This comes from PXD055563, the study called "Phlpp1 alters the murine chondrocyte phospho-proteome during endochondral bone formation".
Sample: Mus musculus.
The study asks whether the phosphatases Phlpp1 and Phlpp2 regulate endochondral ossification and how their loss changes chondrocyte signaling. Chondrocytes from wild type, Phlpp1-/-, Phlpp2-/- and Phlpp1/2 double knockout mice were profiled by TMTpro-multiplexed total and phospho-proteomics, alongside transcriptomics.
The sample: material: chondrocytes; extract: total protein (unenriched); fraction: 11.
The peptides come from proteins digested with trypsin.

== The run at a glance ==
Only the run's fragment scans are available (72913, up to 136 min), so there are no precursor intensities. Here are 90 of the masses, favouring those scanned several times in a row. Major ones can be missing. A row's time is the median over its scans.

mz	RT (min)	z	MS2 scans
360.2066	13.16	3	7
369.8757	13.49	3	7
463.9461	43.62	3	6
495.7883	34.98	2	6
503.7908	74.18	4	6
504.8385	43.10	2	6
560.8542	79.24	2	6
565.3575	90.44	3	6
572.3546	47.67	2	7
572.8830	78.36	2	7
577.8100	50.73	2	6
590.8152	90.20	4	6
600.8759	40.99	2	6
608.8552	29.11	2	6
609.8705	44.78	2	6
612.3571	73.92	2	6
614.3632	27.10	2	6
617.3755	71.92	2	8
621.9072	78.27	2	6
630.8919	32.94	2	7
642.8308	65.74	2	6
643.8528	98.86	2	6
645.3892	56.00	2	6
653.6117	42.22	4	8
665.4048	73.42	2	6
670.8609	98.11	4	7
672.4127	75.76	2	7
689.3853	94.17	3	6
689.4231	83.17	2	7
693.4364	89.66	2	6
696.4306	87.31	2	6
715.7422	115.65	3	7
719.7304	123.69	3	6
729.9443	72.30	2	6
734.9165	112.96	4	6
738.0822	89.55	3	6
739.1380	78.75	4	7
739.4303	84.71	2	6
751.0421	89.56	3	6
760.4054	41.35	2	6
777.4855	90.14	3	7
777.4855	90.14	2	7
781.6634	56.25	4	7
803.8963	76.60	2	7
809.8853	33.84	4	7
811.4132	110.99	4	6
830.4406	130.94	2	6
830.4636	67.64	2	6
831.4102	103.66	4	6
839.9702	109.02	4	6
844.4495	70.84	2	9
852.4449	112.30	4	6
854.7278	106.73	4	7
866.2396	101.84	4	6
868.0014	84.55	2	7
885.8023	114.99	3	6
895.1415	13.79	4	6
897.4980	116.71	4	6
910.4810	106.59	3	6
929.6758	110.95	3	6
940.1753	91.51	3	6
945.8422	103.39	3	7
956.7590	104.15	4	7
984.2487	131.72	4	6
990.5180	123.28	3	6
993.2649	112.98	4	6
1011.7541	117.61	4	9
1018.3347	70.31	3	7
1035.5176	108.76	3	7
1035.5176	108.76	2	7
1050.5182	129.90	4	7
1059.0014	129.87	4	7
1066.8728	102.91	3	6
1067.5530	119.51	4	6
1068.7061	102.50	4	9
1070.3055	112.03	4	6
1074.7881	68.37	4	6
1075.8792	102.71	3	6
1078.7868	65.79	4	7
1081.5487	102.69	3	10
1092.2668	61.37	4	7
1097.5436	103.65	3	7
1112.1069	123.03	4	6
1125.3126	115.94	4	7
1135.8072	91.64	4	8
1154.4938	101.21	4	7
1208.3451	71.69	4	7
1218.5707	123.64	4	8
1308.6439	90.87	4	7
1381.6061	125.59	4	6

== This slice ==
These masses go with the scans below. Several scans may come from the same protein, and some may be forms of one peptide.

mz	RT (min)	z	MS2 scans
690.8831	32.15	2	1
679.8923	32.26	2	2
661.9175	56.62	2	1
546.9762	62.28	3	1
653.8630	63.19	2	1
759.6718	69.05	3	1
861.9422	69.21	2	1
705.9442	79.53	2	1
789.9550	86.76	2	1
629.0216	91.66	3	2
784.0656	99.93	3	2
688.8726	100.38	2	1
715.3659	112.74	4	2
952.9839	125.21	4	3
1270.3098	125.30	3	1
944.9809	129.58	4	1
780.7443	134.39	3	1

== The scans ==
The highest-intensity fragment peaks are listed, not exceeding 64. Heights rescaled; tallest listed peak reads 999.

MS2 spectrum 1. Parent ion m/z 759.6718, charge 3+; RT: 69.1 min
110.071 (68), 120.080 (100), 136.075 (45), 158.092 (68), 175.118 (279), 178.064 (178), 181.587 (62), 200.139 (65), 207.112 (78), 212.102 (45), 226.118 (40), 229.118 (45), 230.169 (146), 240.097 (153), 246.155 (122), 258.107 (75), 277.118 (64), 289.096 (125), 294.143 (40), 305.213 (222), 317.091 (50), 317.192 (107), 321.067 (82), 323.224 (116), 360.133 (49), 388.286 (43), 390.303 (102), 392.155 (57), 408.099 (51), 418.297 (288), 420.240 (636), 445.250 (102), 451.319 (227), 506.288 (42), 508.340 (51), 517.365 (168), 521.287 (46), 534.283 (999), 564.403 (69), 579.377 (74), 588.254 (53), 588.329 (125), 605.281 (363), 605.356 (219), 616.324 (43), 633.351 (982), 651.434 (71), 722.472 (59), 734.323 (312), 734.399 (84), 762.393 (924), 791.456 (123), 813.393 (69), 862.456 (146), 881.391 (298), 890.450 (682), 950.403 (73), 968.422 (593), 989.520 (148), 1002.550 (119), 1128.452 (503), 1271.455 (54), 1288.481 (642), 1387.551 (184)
Peptide: [+304.2071]-N[+0.9840]NVEQVC[+57.0215]C[+57.0215]SFEC[+57.0215]QAAR [95%]
Source protein: Collagen alpha-1(VI) chain (Col6a1, Q04857)
Assignments: 120.080 = immonium F; 158.092 = y1-NH3; 175.118 = y1; 229.118 = int. VE; 240.097 = int. EQ-H2O; 246.155 = y2; 258.107 = int. EQ; 277.118 = int. FE; 289.096 = int. C[+57.0215]Q; 305.213 = intact tag; 317.192 = y3; 321.067 = int. C[+57.0215]C[+57.0215]; 360.133 = int. C[+57.0215]QA; 408.099 = int. C[+57.0215]C[+57.0215]S; 420.240 = b1; 445.250 = y4; 506.288 = a2; 534.283 = b2; 588.254 = y5-NH3; 605.281 = y5; 605.356 = a3; 616.324 = b3-NH3; 633.351 = b3; 734.323 = y6; 734.399 = a4; 762.393 = b4; 862.456 = a5; 881.391 = y7; 890.450 = b5; 950.403 = y8-H2O; 968.422 = y8; 989.520 = b6; 1128.452 = y9; 1271.455 = y10-NH3; 1288.481 = y10; 1387.551 = y11

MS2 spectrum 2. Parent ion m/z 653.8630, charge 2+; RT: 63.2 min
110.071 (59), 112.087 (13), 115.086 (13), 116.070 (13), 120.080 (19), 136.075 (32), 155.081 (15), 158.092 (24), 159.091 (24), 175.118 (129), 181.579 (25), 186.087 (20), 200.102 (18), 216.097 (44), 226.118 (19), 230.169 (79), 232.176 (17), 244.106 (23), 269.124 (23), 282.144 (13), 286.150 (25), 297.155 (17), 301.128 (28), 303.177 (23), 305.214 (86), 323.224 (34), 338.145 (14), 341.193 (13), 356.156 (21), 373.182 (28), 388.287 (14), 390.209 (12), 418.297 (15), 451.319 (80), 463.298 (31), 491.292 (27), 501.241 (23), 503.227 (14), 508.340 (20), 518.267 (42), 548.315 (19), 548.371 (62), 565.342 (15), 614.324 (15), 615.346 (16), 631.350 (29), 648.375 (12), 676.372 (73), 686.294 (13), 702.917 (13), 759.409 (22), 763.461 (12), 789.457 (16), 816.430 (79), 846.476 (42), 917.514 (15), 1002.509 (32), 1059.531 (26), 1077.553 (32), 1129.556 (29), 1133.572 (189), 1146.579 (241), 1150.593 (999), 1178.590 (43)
Peptide: [+304.2071]-WGQLGASQR [99%]
Source protein: Sentrin-specific protease 3 (Senp3, Q9EP97)
Assignments: 112.087 = immonium R-NH3; 158.092 = y1-NH3; 159.091 = immonium W; 175.118 = y1; 216.097 = int. GAS; 286.150 = y2-NH3; 303.177 = y2; 305.214 = intact tag; 373.182 = y3-NH3; 390.209 = y3; 463.298 = a1; 491.292 = b1; 501.241 = y5-NH3; 518.267 = y5; 548.315 = b2; 614.324 = y6-NH3; 631.350 = y6; 648.375 = a3; 676.372 = b3; 759.409 = y7; 789.457 = b4; 816.430 = y8; 846.476 = b5; 917.514 = b6

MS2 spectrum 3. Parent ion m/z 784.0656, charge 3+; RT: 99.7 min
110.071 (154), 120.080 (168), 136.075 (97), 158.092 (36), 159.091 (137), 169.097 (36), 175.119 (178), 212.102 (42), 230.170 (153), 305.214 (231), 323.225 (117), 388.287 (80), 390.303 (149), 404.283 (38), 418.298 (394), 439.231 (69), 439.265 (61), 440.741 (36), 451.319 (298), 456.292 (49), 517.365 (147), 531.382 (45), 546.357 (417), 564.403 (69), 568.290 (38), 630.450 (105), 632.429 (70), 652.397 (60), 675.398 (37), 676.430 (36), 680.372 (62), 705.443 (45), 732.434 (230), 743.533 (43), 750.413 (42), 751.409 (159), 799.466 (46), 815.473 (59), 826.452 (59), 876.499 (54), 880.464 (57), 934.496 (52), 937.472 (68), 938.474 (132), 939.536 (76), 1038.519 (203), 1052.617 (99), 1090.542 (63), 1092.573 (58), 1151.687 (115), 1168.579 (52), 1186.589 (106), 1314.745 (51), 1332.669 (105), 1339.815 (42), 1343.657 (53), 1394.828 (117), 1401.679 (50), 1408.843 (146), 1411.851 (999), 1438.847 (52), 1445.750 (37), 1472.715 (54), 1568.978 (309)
Peptide: [+304.2071]-LQWM[+15.9949]AGGTFTGEALQYTR [99%]
Source protein: Collagen alpha-1(VI) chain (Col6a1, Q04857)
Assignments: 120.080 = immonium F; 136.075 = immonium Y; 158.092 = y1-NH3; 159.091 = immonium W; 175.119 = y1; 305.214 = intact tag; 390.303 = a1; 418.298 = b1; 439.231 = y3; 546.357 = b2; 680.372 = y5; 732.434 = b3; 751.409 = y6; 815.473 = b4-CH4SO; 937.472 = y8; 1038.519 = y9; 1343.657 = y12

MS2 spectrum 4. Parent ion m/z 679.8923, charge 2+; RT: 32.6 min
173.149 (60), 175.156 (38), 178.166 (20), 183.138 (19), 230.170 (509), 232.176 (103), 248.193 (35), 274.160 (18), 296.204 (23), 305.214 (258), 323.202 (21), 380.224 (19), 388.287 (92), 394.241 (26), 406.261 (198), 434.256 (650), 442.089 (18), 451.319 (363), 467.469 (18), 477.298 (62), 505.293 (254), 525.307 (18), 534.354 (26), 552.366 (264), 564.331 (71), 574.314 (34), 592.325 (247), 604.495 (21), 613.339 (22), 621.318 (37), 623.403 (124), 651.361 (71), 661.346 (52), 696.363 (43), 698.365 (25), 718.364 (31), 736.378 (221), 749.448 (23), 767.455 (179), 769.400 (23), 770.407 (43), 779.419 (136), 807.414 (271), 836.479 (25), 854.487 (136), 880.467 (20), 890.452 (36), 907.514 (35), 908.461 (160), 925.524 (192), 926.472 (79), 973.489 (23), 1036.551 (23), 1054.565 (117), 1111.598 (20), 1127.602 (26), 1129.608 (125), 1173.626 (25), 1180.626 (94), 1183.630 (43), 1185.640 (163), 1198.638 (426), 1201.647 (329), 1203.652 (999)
Peptide: [+304.2071]-EASSGATK[+304.2071] [99%]
Source protein: Collagen alpha-1(VI) chain (Col6a1, Q04857)
Assignments: 305.214 = intact tag; 406.261 = a1; 434.256 = b1; 451.319 = y1; 477.298 = a2; 505.293 = b2; 534.354 = y2-H2O; 552.366 = y2; 564.331 = a3; 574.314 = b3-H2O; 592.325 = b3; 623.403 = y3; 661.346 = b4-H2O; 718.364 = b5-H2O; 736.378 = b5; 749.448 = y5-H2O; 767.455 = y5; 779.419 = a6; 807.414 = b6; 836.479 = y6-H2O; 854.487 = y6; 880.467 = a7; 890.452 = b7-H2O; 907.514 = y7-H2O; 908.461 = b7; 925.524 = y7

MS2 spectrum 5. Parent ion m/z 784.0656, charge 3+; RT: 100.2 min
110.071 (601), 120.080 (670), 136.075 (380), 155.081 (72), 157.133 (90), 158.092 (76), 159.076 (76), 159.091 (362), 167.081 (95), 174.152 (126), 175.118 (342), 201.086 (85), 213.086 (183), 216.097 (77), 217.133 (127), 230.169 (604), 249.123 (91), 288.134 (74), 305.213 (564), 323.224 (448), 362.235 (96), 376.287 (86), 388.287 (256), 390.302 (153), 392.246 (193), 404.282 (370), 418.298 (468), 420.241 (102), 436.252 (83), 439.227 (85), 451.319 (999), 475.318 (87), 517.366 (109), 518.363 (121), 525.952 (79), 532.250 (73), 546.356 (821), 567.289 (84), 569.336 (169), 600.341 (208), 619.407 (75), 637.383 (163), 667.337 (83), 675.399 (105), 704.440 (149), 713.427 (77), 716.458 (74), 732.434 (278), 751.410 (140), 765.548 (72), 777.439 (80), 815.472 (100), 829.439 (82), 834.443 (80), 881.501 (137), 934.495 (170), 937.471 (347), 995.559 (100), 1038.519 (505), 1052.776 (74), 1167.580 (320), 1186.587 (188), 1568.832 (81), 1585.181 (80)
The same precursor as scan 3 and at about the same time. Shared peaks include that scan's b1, b2, b3, y1, y3, y6, y8 and y9.
Peptide: [+304.2071]-LQWM[+15.9949]AGGTFTGEALQYTR [99%]
Source protein: Collagen alpha-1(VI) chain (Col6a1, Q04857)
Assignments: 120.080 = immonium F; 136.075 = immonium Y; 158.092 = y1-NH3; 159.091 = immonium W; 175.118 = y1; 216.097 = int. GGT; 305.213 = intact tag; 390.302 = a1; 418.298 = b1; 439.227 = y3; 518.363 = a2; 546.356 = b2; 567.289 = y4; 704.440 = a3; 732.434 = b3; 751.410 = y6; 815.472 = b4-CH4SO; 937.471 = y8; 1038.519 = y9; 1167.580 = y10-H2O

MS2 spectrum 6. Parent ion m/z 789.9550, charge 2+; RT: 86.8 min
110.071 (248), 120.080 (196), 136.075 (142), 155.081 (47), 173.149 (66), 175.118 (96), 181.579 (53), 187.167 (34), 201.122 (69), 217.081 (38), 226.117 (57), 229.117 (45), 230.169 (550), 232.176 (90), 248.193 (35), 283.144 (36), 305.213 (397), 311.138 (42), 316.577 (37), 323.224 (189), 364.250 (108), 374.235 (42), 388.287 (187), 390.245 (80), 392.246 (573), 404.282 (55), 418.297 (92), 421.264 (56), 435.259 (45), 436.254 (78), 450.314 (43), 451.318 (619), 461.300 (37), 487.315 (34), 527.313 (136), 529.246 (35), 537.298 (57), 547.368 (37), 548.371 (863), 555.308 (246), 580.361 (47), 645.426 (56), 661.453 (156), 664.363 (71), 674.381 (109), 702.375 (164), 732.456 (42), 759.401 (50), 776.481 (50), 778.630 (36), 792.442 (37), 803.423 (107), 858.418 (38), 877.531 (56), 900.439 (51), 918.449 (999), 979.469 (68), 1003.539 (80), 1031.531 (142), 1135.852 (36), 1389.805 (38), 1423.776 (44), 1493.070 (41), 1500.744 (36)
Peptide: [+304.2071]-SYFTDLPK[+304.2071] [99%]
Source protein: Lanosterol synthase (Lss, Q8BLN5)
Assignments: 120.080 = immonium F; 136.075 = immonium Y; 201.122 = int. DL-CO; 217.081 = int. TD; 229.117 = int. DL; 283.144 = int. YF-CO; 305.213 = intact tag; 311.138 = int. YF; 364.250 = a1; 392.246 = b1; 451.318 = y1; 527.313 = a2; 537.298 = b2-H2O; 548.371 = y2; 555.308 = b2; 661.453 = y3; 674.381 = a3; 702.375 = b3; 776.481 = y4; 803.423 = b4; 877.531 = y5; 900.439 = b5-H2O; 918.449 = b5; 1003.539 = a6; 1031.531 = b6
Likely also present: [+304.2071]-MLDAEDIVGTARPDEK[+304.2071], charge 3, m/z 790.09; its peaks: 580.361 = y2; 664.363 = b3; 792.442 = y4; 979.469 = b6; 1389.805 = y10

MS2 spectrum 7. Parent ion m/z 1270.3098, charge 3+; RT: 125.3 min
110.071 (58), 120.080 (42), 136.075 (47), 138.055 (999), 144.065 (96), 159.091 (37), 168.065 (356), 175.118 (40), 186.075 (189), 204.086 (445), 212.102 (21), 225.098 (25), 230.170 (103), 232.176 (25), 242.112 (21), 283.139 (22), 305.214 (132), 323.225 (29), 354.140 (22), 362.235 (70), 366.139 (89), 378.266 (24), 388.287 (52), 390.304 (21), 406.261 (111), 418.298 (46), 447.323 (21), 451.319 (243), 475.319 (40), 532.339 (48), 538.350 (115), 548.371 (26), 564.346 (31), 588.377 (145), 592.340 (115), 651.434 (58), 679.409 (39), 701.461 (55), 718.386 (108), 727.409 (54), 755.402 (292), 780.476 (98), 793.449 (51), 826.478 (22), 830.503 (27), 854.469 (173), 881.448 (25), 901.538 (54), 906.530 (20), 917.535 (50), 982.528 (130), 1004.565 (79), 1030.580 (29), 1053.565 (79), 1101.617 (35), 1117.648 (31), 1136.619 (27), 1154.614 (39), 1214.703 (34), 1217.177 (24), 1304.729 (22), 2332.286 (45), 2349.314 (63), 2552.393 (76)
Peptide: [+304.2071]-TWYVQATC[+57.0215]ATQGTGLYDGLDWLSHELSK[+304.2071] [99%]
Source protein: ADP-ribosylation factor 5 (Arf5, P84084)
Assignments: 110.071 = immonium H; 136.075 = immonium Y; 159.091 = immonium W; 305.214 = intact tag; 354.140 = int. SHE; 378.266 = a1; 406.261 = b1; 451.319 = y1; 538.350 = y2; 564.346 = a2; 592.340 = b2; 651.434 = y3; 727.409 = a3; 755.402 = b3; 780.476 = y4; 826.478 = a4; 854.469 = b4; 917.535 = y5; 982.528 = b5; 1004.565 = y6; 1053.565 = b6; 1117.648 = y7; 1154.614 = b7

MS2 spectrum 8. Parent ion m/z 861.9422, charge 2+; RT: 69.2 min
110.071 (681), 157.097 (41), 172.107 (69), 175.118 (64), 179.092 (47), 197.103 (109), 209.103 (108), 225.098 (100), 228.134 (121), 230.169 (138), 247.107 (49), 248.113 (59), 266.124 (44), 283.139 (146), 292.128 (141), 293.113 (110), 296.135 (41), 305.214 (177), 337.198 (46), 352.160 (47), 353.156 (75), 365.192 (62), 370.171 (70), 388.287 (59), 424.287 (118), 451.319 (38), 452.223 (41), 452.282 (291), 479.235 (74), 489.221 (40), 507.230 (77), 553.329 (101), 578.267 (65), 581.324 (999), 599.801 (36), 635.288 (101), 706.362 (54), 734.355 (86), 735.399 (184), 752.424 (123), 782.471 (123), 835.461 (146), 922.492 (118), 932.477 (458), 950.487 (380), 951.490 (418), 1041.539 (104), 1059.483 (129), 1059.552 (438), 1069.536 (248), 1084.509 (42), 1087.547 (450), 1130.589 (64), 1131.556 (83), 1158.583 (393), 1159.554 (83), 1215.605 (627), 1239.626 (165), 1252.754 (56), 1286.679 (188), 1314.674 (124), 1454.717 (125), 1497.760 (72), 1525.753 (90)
Peptide: [+304.2071]-FEPGQSHAGVVQY [99%]
Source protein: Collagen alpha-1(VI) chain (Col6a1, Q04857)
Assignments: 110.071 = immonium H; 157.097 = int. GV; 197.103 = int. SH-CO; 209.103 = int. HA; 225.098 = int. SH; 228.134 = int. VQ; 266.124 = int. HAG; 283.139 = int. PGQ; 292.128 = y2-H2O; 293.113 = y2-NH3; 296.135 = int. SHA; 305.214 = intact tag; 353.156 = int. QSH; 365.192 = int. HAGV; 370.171 = int. PGQS; 424.287 = a1; 452.282 = b1; 507.230 = int. PGQSH; 553.329 = a2; 578.267 = int. PGQSHA; 581.324 = b2; 735.399 = b4; 922.492 = a6; 932.477 = b6-H2O; 950.487 = b6; 951.490 = b6 M+1; 1059.552 = a7; 1069.536 = b7-H2O; 1087.547 = b7; 1130.589 = a8; 1158.583 = b8; 1215.605 = b9; 1286.679 = a10; 1314.674 = b10

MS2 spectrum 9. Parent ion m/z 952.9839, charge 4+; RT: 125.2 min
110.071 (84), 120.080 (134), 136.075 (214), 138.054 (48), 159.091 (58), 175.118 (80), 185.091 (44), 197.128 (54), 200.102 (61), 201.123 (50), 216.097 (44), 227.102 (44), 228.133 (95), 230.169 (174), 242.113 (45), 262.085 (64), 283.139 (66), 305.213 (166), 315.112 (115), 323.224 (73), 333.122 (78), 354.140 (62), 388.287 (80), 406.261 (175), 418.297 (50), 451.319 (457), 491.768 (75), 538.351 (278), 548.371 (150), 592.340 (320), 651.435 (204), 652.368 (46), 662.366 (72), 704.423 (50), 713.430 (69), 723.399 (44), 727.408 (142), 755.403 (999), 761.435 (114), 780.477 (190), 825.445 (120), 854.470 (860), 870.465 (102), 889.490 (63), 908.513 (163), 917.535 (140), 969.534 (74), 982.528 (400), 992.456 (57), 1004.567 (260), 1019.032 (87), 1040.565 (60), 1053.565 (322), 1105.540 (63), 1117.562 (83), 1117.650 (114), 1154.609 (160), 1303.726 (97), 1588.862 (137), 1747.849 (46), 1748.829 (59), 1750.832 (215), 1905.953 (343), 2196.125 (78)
The same neutral mass as scan 7, at another charge and at about the same time. Recurring here: that scan's b7, y1, y2, y3, y4, y5, y6 and y7.
Peptide: [+304.2071]-TWYVQATC[+57.0215]ATQGTGLYDGLDWLSHELSK[+304.2071] [99%]
Source protein: ADP-ribosylation factor 5 (Arf5, P84084)
Assignments: 110.071 = immonium H; 136.075 = immonium Y; 159.091 = immonium W; 200.102 = int. QA; 201.123 = int. LS; 216.097 = int. GTG; 228.133 = int. VQ; 262.085 = int. TC[+57.0215]; 305.213 = intact tag; 315.112 = int. ATC[+57.0215]-H2O; 333.122 = int. ATC[+57.0215]; 354.140 = int. SHE; 406.261 = b1; 451.319 = y1; 538.351 = y2; 592.340 = b2; 651.435 = y3; 652.368 = y8++; 727.408 = a3; 755.403 = b3; 780.477 = y4; 854.470 = b4; 917.535 = y5; 982.528 = b5; 1004.567 = y6; 1019.032 = y15++; 1053.565 = b6; 1117.650 = y7; 1154.609 = b7; 1303.726 = y8; 1588.862 = y11

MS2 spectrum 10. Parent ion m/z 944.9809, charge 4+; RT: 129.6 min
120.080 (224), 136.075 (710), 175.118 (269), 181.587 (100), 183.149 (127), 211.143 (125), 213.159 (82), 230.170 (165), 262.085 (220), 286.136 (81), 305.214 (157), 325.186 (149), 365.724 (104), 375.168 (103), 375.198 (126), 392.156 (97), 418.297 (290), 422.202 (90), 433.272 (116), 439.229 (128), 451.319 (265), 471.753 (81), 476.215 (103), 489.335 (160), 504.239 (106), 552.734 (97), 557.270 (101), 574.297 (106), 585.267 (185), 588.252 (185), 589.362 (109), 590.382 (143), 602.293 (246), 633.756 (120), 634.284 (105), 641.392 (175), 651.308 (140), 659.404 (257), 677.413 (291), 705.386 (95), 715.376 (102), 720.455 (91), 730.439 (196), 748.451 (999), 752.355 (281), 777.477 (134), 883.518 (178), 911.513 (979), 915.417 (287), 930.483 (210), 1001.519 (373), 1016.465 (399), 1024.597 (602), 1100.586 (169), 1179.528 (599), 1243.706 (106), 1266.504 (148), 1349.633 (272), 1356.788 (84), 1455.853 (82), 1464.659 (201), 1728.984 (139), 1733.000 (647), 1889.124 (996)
Peptide: [+304.2071]-IATSAYIPLNNYLVFNDVDGLYTYTFEAER [99%]
Source protein: NEDD8-activating enzyme E1 catalytic subunit (Uba3, Q8C878)
Assignments: 120.080 = immonium F; 136.075 = immonium Y; 175.118 = y1; 183.149 = int. IP-CO; 211.143 = int. IP; 213.159 = int. LV; 305.214 = intact tag; 325.186 = int. PLN; 375.198 = y3; 392.156 = int. NNY; 418.297 = b1; 439.229 = int. PLNN; 476.215 = int. VFND; 489.335 = b2; 504.239 = y4; 590.382 = b3; 602.293 = int. PLNNY; 634.284 = y5-NH3; 651.308 = y5; 659.404 = b4-H2O; 677.413 = b4; 715.376 = int. PLNNYL; 720.455 = a5; 730.439 = b5-H2O; 748.451 = b5; 752.355 = y6; 883.518 = a6; 911.513 = b6; 915.417 = y7; 1016.465 = y8; 1024.597 = b7; 1179.528 = y9; 1349.633 = y11; 1464.659 = y12

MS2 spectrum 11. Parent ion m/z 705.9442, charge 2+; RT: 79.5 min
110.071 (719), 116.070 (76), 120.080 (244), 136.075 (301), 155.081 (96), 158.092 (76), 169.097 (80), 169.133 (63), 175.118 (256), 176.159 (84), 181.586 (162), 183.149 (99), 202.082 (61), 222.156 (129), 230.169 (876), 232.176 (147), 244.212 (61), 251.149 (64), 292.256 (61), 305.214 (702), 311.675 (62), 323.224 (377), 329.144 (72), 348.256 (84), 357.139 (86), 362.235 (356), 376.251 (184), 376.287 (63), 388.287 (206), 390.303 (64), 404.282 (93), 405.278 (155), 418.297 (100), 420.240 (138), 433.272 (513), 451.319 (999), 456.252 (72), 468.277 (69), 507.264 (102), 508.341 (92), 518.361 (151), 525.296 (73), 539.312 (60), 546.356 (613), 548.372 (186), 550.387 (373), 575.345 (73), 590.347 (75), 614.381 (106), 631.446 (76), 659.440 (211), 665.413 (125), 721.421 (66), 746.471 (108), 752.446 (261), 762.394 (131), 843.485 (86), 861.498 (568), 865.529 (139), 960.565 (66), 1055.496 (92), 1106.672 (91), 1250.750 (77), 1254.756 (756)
Peptide: [+304.2071]-GALLSDVK[+304.2071] [99%]
Source protein: Nucleoporin NUP42 (Nup42, Q8CIC2)
Assignments: 305.214 = intact tag; 362.235 = b1; 405.278 = a2; 433.272 = b2; 451.319 = y1; 518.361 = a3; 546.356 = b3; 550.387 = y2; 631.446 = a4; 659.440 = b4; 665.413 = y3; 746.471 = b5; 752.446 = y4; 843.485 = b6-H2O; 861.498 = b6; 865.529 = y5; 960.565 = b7

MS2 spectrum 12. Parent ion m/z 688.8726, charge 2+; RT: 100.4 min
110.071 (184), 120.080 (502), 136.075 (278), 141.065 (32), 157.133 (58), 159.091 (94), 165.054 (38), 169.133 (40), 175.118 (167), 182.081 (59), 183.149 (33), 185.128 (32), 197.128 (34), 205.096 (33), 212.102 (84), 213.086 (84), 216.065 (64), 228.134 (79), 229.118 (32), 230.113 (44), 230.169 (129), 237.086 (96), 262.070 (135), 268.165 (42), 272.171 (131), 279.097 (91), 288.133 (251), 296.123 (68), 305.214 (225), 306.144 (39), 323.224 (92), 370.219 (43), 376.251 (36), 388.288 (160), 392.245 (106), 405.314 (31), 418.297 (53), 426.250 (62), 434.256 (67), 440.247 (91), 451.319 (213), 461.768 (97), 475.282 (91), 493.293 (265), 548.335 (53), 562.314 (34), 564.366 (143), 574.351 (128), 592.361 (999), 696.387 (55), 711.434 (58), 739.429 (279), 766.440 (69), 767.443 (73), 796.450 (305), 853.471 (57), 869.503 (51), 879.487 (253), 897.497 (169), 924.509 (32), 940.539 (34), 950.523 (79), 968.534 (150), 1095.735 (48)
Peptide: [+304.2071]-STVFGTALNY [99%]
Source protein: Lanosterol synthase (Lss, Q8BLN5)
Assignments: 120.080 = immonium F; 136.075 = immonium Y; 157.133 = int. AL-CO; 182.081 = y1; 185.128 = int. AL; 205.096 = int. FG; 212.102 = int. GTA-H2O; 228.134 = int. LN; 230.113 = int. GTA; 279.097 = y2-NH3; 288.133 = int. FGT-H2O; 296.123 = y2; 305.214 = intact tag; 306.144 = int. FGT; 392.245 = b1; 475.282 = b2-H2O; 493.293 = b2; 564.366 = a3; 574.351 = b3-H2O; 592.361 = b3; 711.434 = a4; 739.429 = b4; 796.450 = b5; 869.503 = a6; 879.487 = b6-H2O; 897.497 = b6; 940.539 = a7; 950.523 = b7-H2O; 968.534 = b7

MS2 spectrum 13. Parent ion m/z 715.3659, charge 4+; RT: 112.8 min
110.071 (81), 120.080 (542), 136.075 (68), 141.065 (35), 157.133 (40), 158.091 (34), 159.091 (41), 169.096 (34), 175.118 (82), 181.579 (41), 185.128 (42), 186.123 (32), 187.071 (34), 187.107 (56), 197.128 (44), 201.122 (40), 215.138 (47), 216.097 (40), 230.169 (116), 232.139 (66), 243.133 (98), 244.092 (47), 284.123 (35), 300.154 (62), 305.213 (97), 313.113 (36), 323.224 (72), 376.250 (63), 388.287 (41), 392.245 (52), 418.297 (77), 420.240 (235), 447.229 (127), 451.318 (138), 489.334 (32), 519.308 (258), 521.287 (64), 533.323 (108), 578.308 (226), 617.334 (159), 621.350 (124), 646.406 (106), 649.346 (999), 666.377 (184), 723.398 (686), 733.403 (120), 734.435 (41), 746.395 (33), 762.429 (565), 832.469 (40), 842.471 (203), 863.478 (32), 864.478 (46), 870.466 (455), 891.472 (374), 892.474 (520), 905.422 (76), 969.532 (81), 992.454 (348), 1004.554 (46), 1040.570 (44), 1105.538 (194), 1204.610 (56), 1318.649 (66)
Peptide: [+304.2071]-DVFGFVAGSDQLNVISC[+57.0215]QGLSQGR [99%]
Source protein: Collagen alpha-1(VI) chain (Col6a1, Q04857)
Assignments: 120.080 = immonium F; 158.091 = y1-NH3; 175.118 = y1; 201.122 = int. IS; 216.097 = int. SQ; 232.139 = y2; 244.092 = int. DQ; 305.213 = intact tag; 392.245 = a1; 420.240 = b1; 447.229 = y4; 519.308 = b2; 617.334 = y6; 666.377 = b3; 723.398 = b4; 842.471 = a5; 870.466 = b5; 905.422 = y8; 969.532 = b6; 992.454 = y9; 1040.570 = b7; 1105.538 = y10; 1204.610 = y11; 1318.649 = y12

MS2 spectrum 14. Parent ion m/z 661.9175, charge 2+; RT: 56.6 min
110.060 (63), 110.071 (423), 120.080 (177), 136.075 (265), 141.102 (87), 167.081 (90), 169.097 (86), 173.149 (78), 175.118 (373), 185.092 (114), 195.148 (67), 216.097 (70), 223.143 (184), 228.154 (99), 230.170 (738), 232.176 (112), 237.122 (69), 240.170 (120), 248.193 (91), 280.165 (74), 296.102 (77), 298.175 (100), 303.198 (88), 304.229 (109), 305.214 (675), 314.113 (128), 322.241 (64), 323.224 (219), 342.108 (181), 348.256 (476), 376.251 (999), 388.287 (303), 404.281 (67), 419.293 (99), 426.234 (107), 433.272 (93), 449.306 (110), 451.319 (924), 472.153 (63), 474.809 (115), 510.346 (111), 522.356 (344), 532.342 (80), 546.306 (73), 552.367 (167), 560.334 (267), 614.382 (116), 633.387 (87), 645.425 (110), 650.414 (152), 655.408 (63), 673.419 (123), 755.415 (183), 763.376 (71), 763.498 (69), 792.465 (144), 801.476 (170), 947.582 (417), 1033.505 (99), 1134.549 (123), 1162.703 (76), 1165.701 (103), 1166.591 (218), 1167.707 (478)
Peptide: [+304.2071]-APSIQAK[+304.2071] [50%] / [+304.2071]-APSLQAK[+304.2071] [50%]
The I/L forms fit the peaks equally well.
Source protein: Protein FAM219B (Fam219b, Q14DQ1) (or a close relative)
Assignments, assuming the first: 280.165 = int. PSI-H2O; 298.175 = int. PSI; 305.214 = intact tag; 348.256 = a1; 376.251 = b1; 426.234 = int. PSIQ; 451.319 = y1; 522.356 = y2; 532.342 = a3; 560.334 = b3; 633.387 = y3-NH3; 645.425 = a4; 650.414 = y3; 655.408 = b4-H2O; 673.419 = b4; 763.498 = y4; 801.476 = b5; 947.582 = y6

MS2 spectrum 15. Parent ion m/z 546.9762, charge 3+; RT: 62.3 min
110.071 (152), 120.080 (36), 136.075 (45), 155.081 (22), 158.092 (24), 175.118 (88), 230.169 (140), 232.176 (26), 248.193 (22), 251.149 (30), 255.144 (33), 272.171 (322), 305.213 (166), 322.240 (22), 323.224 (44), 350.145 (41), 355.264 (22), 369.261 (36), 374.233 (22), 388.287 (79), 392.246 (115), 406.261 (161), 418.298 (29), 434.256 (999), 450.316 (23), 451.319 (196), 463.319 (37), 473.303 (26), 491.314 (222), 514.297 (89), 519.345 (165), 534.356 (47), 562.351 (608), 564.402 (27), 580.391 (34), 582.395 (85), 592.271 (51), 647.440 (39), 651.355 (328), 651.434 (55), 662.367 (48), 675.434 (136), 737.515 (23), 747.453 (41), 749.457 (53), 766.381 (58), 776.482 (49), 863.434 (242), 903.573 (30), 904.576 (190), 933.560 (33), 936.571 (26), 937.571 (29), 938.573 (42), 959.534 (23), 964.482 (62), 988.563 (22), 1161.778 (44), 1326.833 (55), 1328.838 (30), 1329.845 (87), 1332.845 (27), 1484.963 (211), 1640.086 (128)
Peptide: [+304.2071]-SVAITPDHLEPR [99%]
Source protein: Collagen alpha-1(VI) chain (Col6a1, Q04857)
Assignments: 110.071 = immonium H; 158.092 = y1-NH3; 175.118 = y1; 251.149 = int. HL; 255.144 = y2-NH3; 272.171 = y2; 305.213 = intact tag; 350.145 = int. PDH; 392.246 = b1; 463.319 = a2; 473.303 = b2-H2O; 491.314 = b2; 514.297 = y4; 534.356 = a3; 562.351 = b3; 592.271 = int. PDHLE; 647.440 = a4; 651.355 = y5; 675.434 = b4; 766.381 = y6; 776.482 = b5; 863.434 = y7; 964.482 = y8; 988.563 = b7

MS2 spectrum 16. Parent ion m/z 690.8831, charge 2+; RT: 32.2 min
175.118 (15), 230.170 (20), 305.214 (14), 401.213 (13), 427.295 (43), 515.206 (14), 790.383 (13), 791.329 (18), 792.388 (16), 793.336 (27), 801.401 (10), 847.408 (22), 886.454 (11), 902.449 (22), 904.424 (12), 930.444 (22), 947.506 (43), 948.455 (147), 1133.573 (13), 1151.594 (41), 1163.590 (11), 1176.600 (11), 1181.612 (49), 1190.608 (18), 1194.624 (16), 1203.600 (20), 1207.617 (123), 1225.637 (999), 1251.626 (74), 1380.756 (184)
Peptide: [+304.2071]-EASSGATK[+304.2071] and a sodium ion in place of a proton (+21.982 Da), position not fixed by the fragments [40%]
Source protein: Collagen alpha-1(VI) chain (Col6a1, Q04857), if the peptide is right
Assignments: 305.214 = intact tag; 902.449 = a7; 930.444 = b7; 1380.756 = precursor

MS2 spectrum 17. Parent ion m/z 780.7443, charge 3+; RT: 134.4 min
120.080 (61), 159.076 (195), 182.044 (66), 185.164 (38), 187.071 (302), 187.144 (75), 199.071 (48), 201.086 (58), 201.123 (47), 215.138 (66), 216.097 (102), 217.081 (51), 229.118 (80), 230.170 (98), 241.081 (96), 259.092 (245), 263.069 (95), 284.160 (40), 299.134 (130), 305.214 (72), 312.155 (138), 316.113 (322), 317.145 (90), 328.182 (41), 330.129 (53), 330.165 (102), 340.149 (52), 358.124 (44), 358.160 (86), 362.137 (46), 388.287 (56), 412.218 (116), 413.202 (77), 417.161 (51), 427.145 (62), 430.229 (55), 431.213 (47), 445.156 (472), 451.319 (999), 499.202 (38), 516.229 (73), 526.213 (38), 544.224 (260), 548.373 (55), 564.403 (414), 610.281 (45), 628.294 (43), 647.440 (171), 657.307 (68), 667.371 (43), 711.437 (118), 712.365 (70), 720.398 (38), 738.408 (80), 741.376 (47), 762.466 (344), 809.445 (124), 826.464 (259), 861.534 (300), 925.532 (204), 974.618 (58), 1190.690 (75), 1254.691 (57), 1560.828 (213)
Peptide: DAEEVISQTIDTIVDM[+15.9949]IK[+304.2071] [99%]
Source protein: Collagen alpha-1(VI) chain (Col6a1, Q04857)
Assignments: 159.076 = a2; 187.071 = b2; 187.144 = int. TI-CO; 199.071 = int. DT-H2O; 201.086 = int. AE; 201.123 = int. IS; 215.138 = int. TI; 216.097 = int. SQ; 217.081 = int. DT; 229.118 = int. EV; 241.081 = int. EE-H2O; 259.092 = int. EE; 263.069 = int. DM[+15.9949]; 299.134 = int. SQT-H2O; 305.214 = intact tag; 312.155 = int. TID-H2O; 316.113 = b3; 317.145 = int. SQT; 330.129 = int. AEE; 330.165 = int. TID; 340.149 = int. EEV-H2O; 358.160 = int. EEV; 362.137 = int. VDM[+15.9949]; 417.161 = a4; 427.145 = b4-H2O; 430.229 = int. ISQT; 431.213 = int. TIDT; 445.156 = b4; 451.319 = y1; 516.229 = a5; 526.213 = b5-H2O; 544.224 = b5; 564.403 = y2; 647.440 = y3-CH4SO; 657.307 = b6; 711.437 = y3; 762.466 = y4-CH4SO; 809.445 = y4-NH3; 826.464 = y4; 861.534 = y5-CH4SO; 925.532 = y5; 974.618 = y6-CH4SO; 1190.690 = y8-CH4SO; 1254.691 = y8

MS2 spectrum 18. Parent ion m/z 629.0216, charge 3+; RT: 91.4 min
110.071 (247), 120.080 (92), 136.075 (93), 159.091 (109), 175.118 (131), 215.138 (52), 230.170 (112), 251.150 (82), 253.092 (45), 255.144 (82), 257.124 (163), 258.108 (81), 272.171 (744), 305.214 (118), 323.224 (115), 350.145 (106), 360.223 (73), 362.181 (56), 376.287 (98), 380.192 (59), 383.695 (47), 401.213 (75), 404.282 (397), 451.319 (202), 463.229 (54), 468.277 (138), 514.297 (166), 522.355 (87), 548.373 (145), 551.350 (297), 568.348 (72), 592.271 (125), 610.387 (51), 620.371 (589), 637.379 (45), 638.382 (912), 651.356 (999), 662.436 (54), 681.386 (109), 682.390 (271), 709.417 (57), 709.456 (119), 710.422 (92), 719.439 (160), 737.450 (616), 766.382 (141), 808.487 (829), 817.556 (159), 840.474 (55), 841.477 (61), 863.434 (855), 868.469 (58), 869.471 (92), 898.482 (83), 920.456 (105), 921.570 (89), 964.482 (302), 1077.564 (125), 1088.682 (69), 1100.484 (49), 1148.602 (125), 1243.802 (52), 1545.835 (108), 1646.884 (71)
Compared with scan 15, this peptide measures about 246.14 Da heavier. Shared peaks include scan 15's y1, y2, y4, y5, y6, y7 and y8. Moved by the same mass: that scan's b1 to 638.382 (b3 here), b2 to 737.450 (b4 here), b3 to 808.487 (b5 here), b4 to 921.570 (b6 here).
Peptide: [+304.2071]-VFSVAITPDHLEPR [99%]
Source protein: Collagen alpha-1(VI) chain (Col6a1, Q04857)
Assignments: 110.071 = immonium H; 120.080 = immonium F; 175.118 = y1; 215.138 = int. IT; 251.150 = int. HL; 253.092 = int. DH; 255.144 = y2-NH3; 272.171 = y2; 305.214 = intact tag; 350.145 = int. PDH; 362.181 = int. HLE-H2O; 376.287 = a1; 380.192 = int. HLE; 383.695 = y6++; 401.213 = y3; 404.282 = b1; 463.229 = int. PDHL; 514.297 = y4; 551.350 = b2; 592.271 = int. PDHLE; 610.387 = a3; 620.371 = b3-H2O; 638.382 = b3; 651.356 = y5; 709.456 = a4; 719.439 = b4-H2O; 737.450 = b4; 766.382 = y6; 808.487 = b5; 863.434 = y7; 921.570 = b6; 964.482 = y8; 1077.564 = y9; 1148.602 = y10

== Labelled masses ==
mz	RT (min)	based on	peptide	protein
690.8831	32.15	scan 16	[+304.2071]-EASSGATK[+304.2071] and a sodium ion in place of a proton (+21.982 Da), position not fixed by the fragments (only a guess)	Col6a1, if the peptide is right
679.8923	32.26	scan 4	[+304.2071]-EASSGATK[+304.2071]	Col6a1
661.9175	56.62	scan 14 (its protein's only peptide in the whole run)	[+304.2071]-APSIQAK[+304.2071] (I or L uncertain)	Fam219b (or a close relative) (rests on one peptide)
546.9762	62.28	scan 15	[+304.2071]-SVAITPDHLEPR	Col6a1
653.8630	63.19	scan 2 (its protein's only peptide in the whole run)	[+304.2071]-WGQLGASQR	Senp3 (rests on one peptide)
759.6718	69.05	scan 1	[+304.2071]-N[+0.9840]NVEQVC[+57.0215]C[+57.0215]SFEC[+57.0215]QAAR	Col6a1
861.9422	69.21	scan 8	[+304.2071]-FEPGQSHAGVVQY	Col6a1
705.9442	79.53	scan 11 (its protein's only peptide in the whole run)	[+304.2071]-GALLSDVK[+304.2071]	Nup42 (rests on one peptide)
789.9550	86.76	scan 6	[+304.2071]-SYFTDLPK[+304.2071]	Lss
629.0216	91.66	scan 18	[+304.2071]-VFSVAITPDHLEPR	Col6a1
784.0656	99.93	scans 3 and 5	[+304.2071]-LQWM[+15.9949]AGGTFTGEALQYTR	Col6a1
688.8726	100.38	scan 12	[+304.2071]-STVFGTALNY	Lss
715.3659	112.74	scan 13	[+304.2071]-DVFGFVAGSDQLNVISC[+57.0215]QGLSQGR	Col6a1
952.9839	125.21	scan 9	[+304.2071]-TWYVQATC[+57.0215]ATQGTGLYDGLDWLSHELSK[+304.2071]	Arf5
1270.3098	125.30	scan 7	[+304.2071]-TWYVQATC[+57.0215]ATQGTGLYDGLDWLSHELSK[+304.2071]	Arf5
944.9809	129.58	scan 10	[+304.2071]-IATSAYIPLNNYLVFNDVDGLYTYTFEAER	Uba3
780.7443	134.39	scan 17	DAEEVISQTIDTIVDM[+15.9949]IK[+304.2071]	Col6a1

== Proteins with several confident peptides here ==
- Scans 1, 3, 4, 5, 8, 13, 15, 17 and 18: 8 peptides of Collagen alpha-1(VI) chain (Col6a1, Q04857). These scans cover residues 185-198, 222-255, 652-664, 693-710, 757-780 and 926-933 of its 1025 residues. Scan 16 may belong here too.
- Scans 6 and 12: 2 peptides of Lanosterol synthase (Lss, Q8BLN5). These scans cover residues 63-70 and 150-159 of its 733 residues.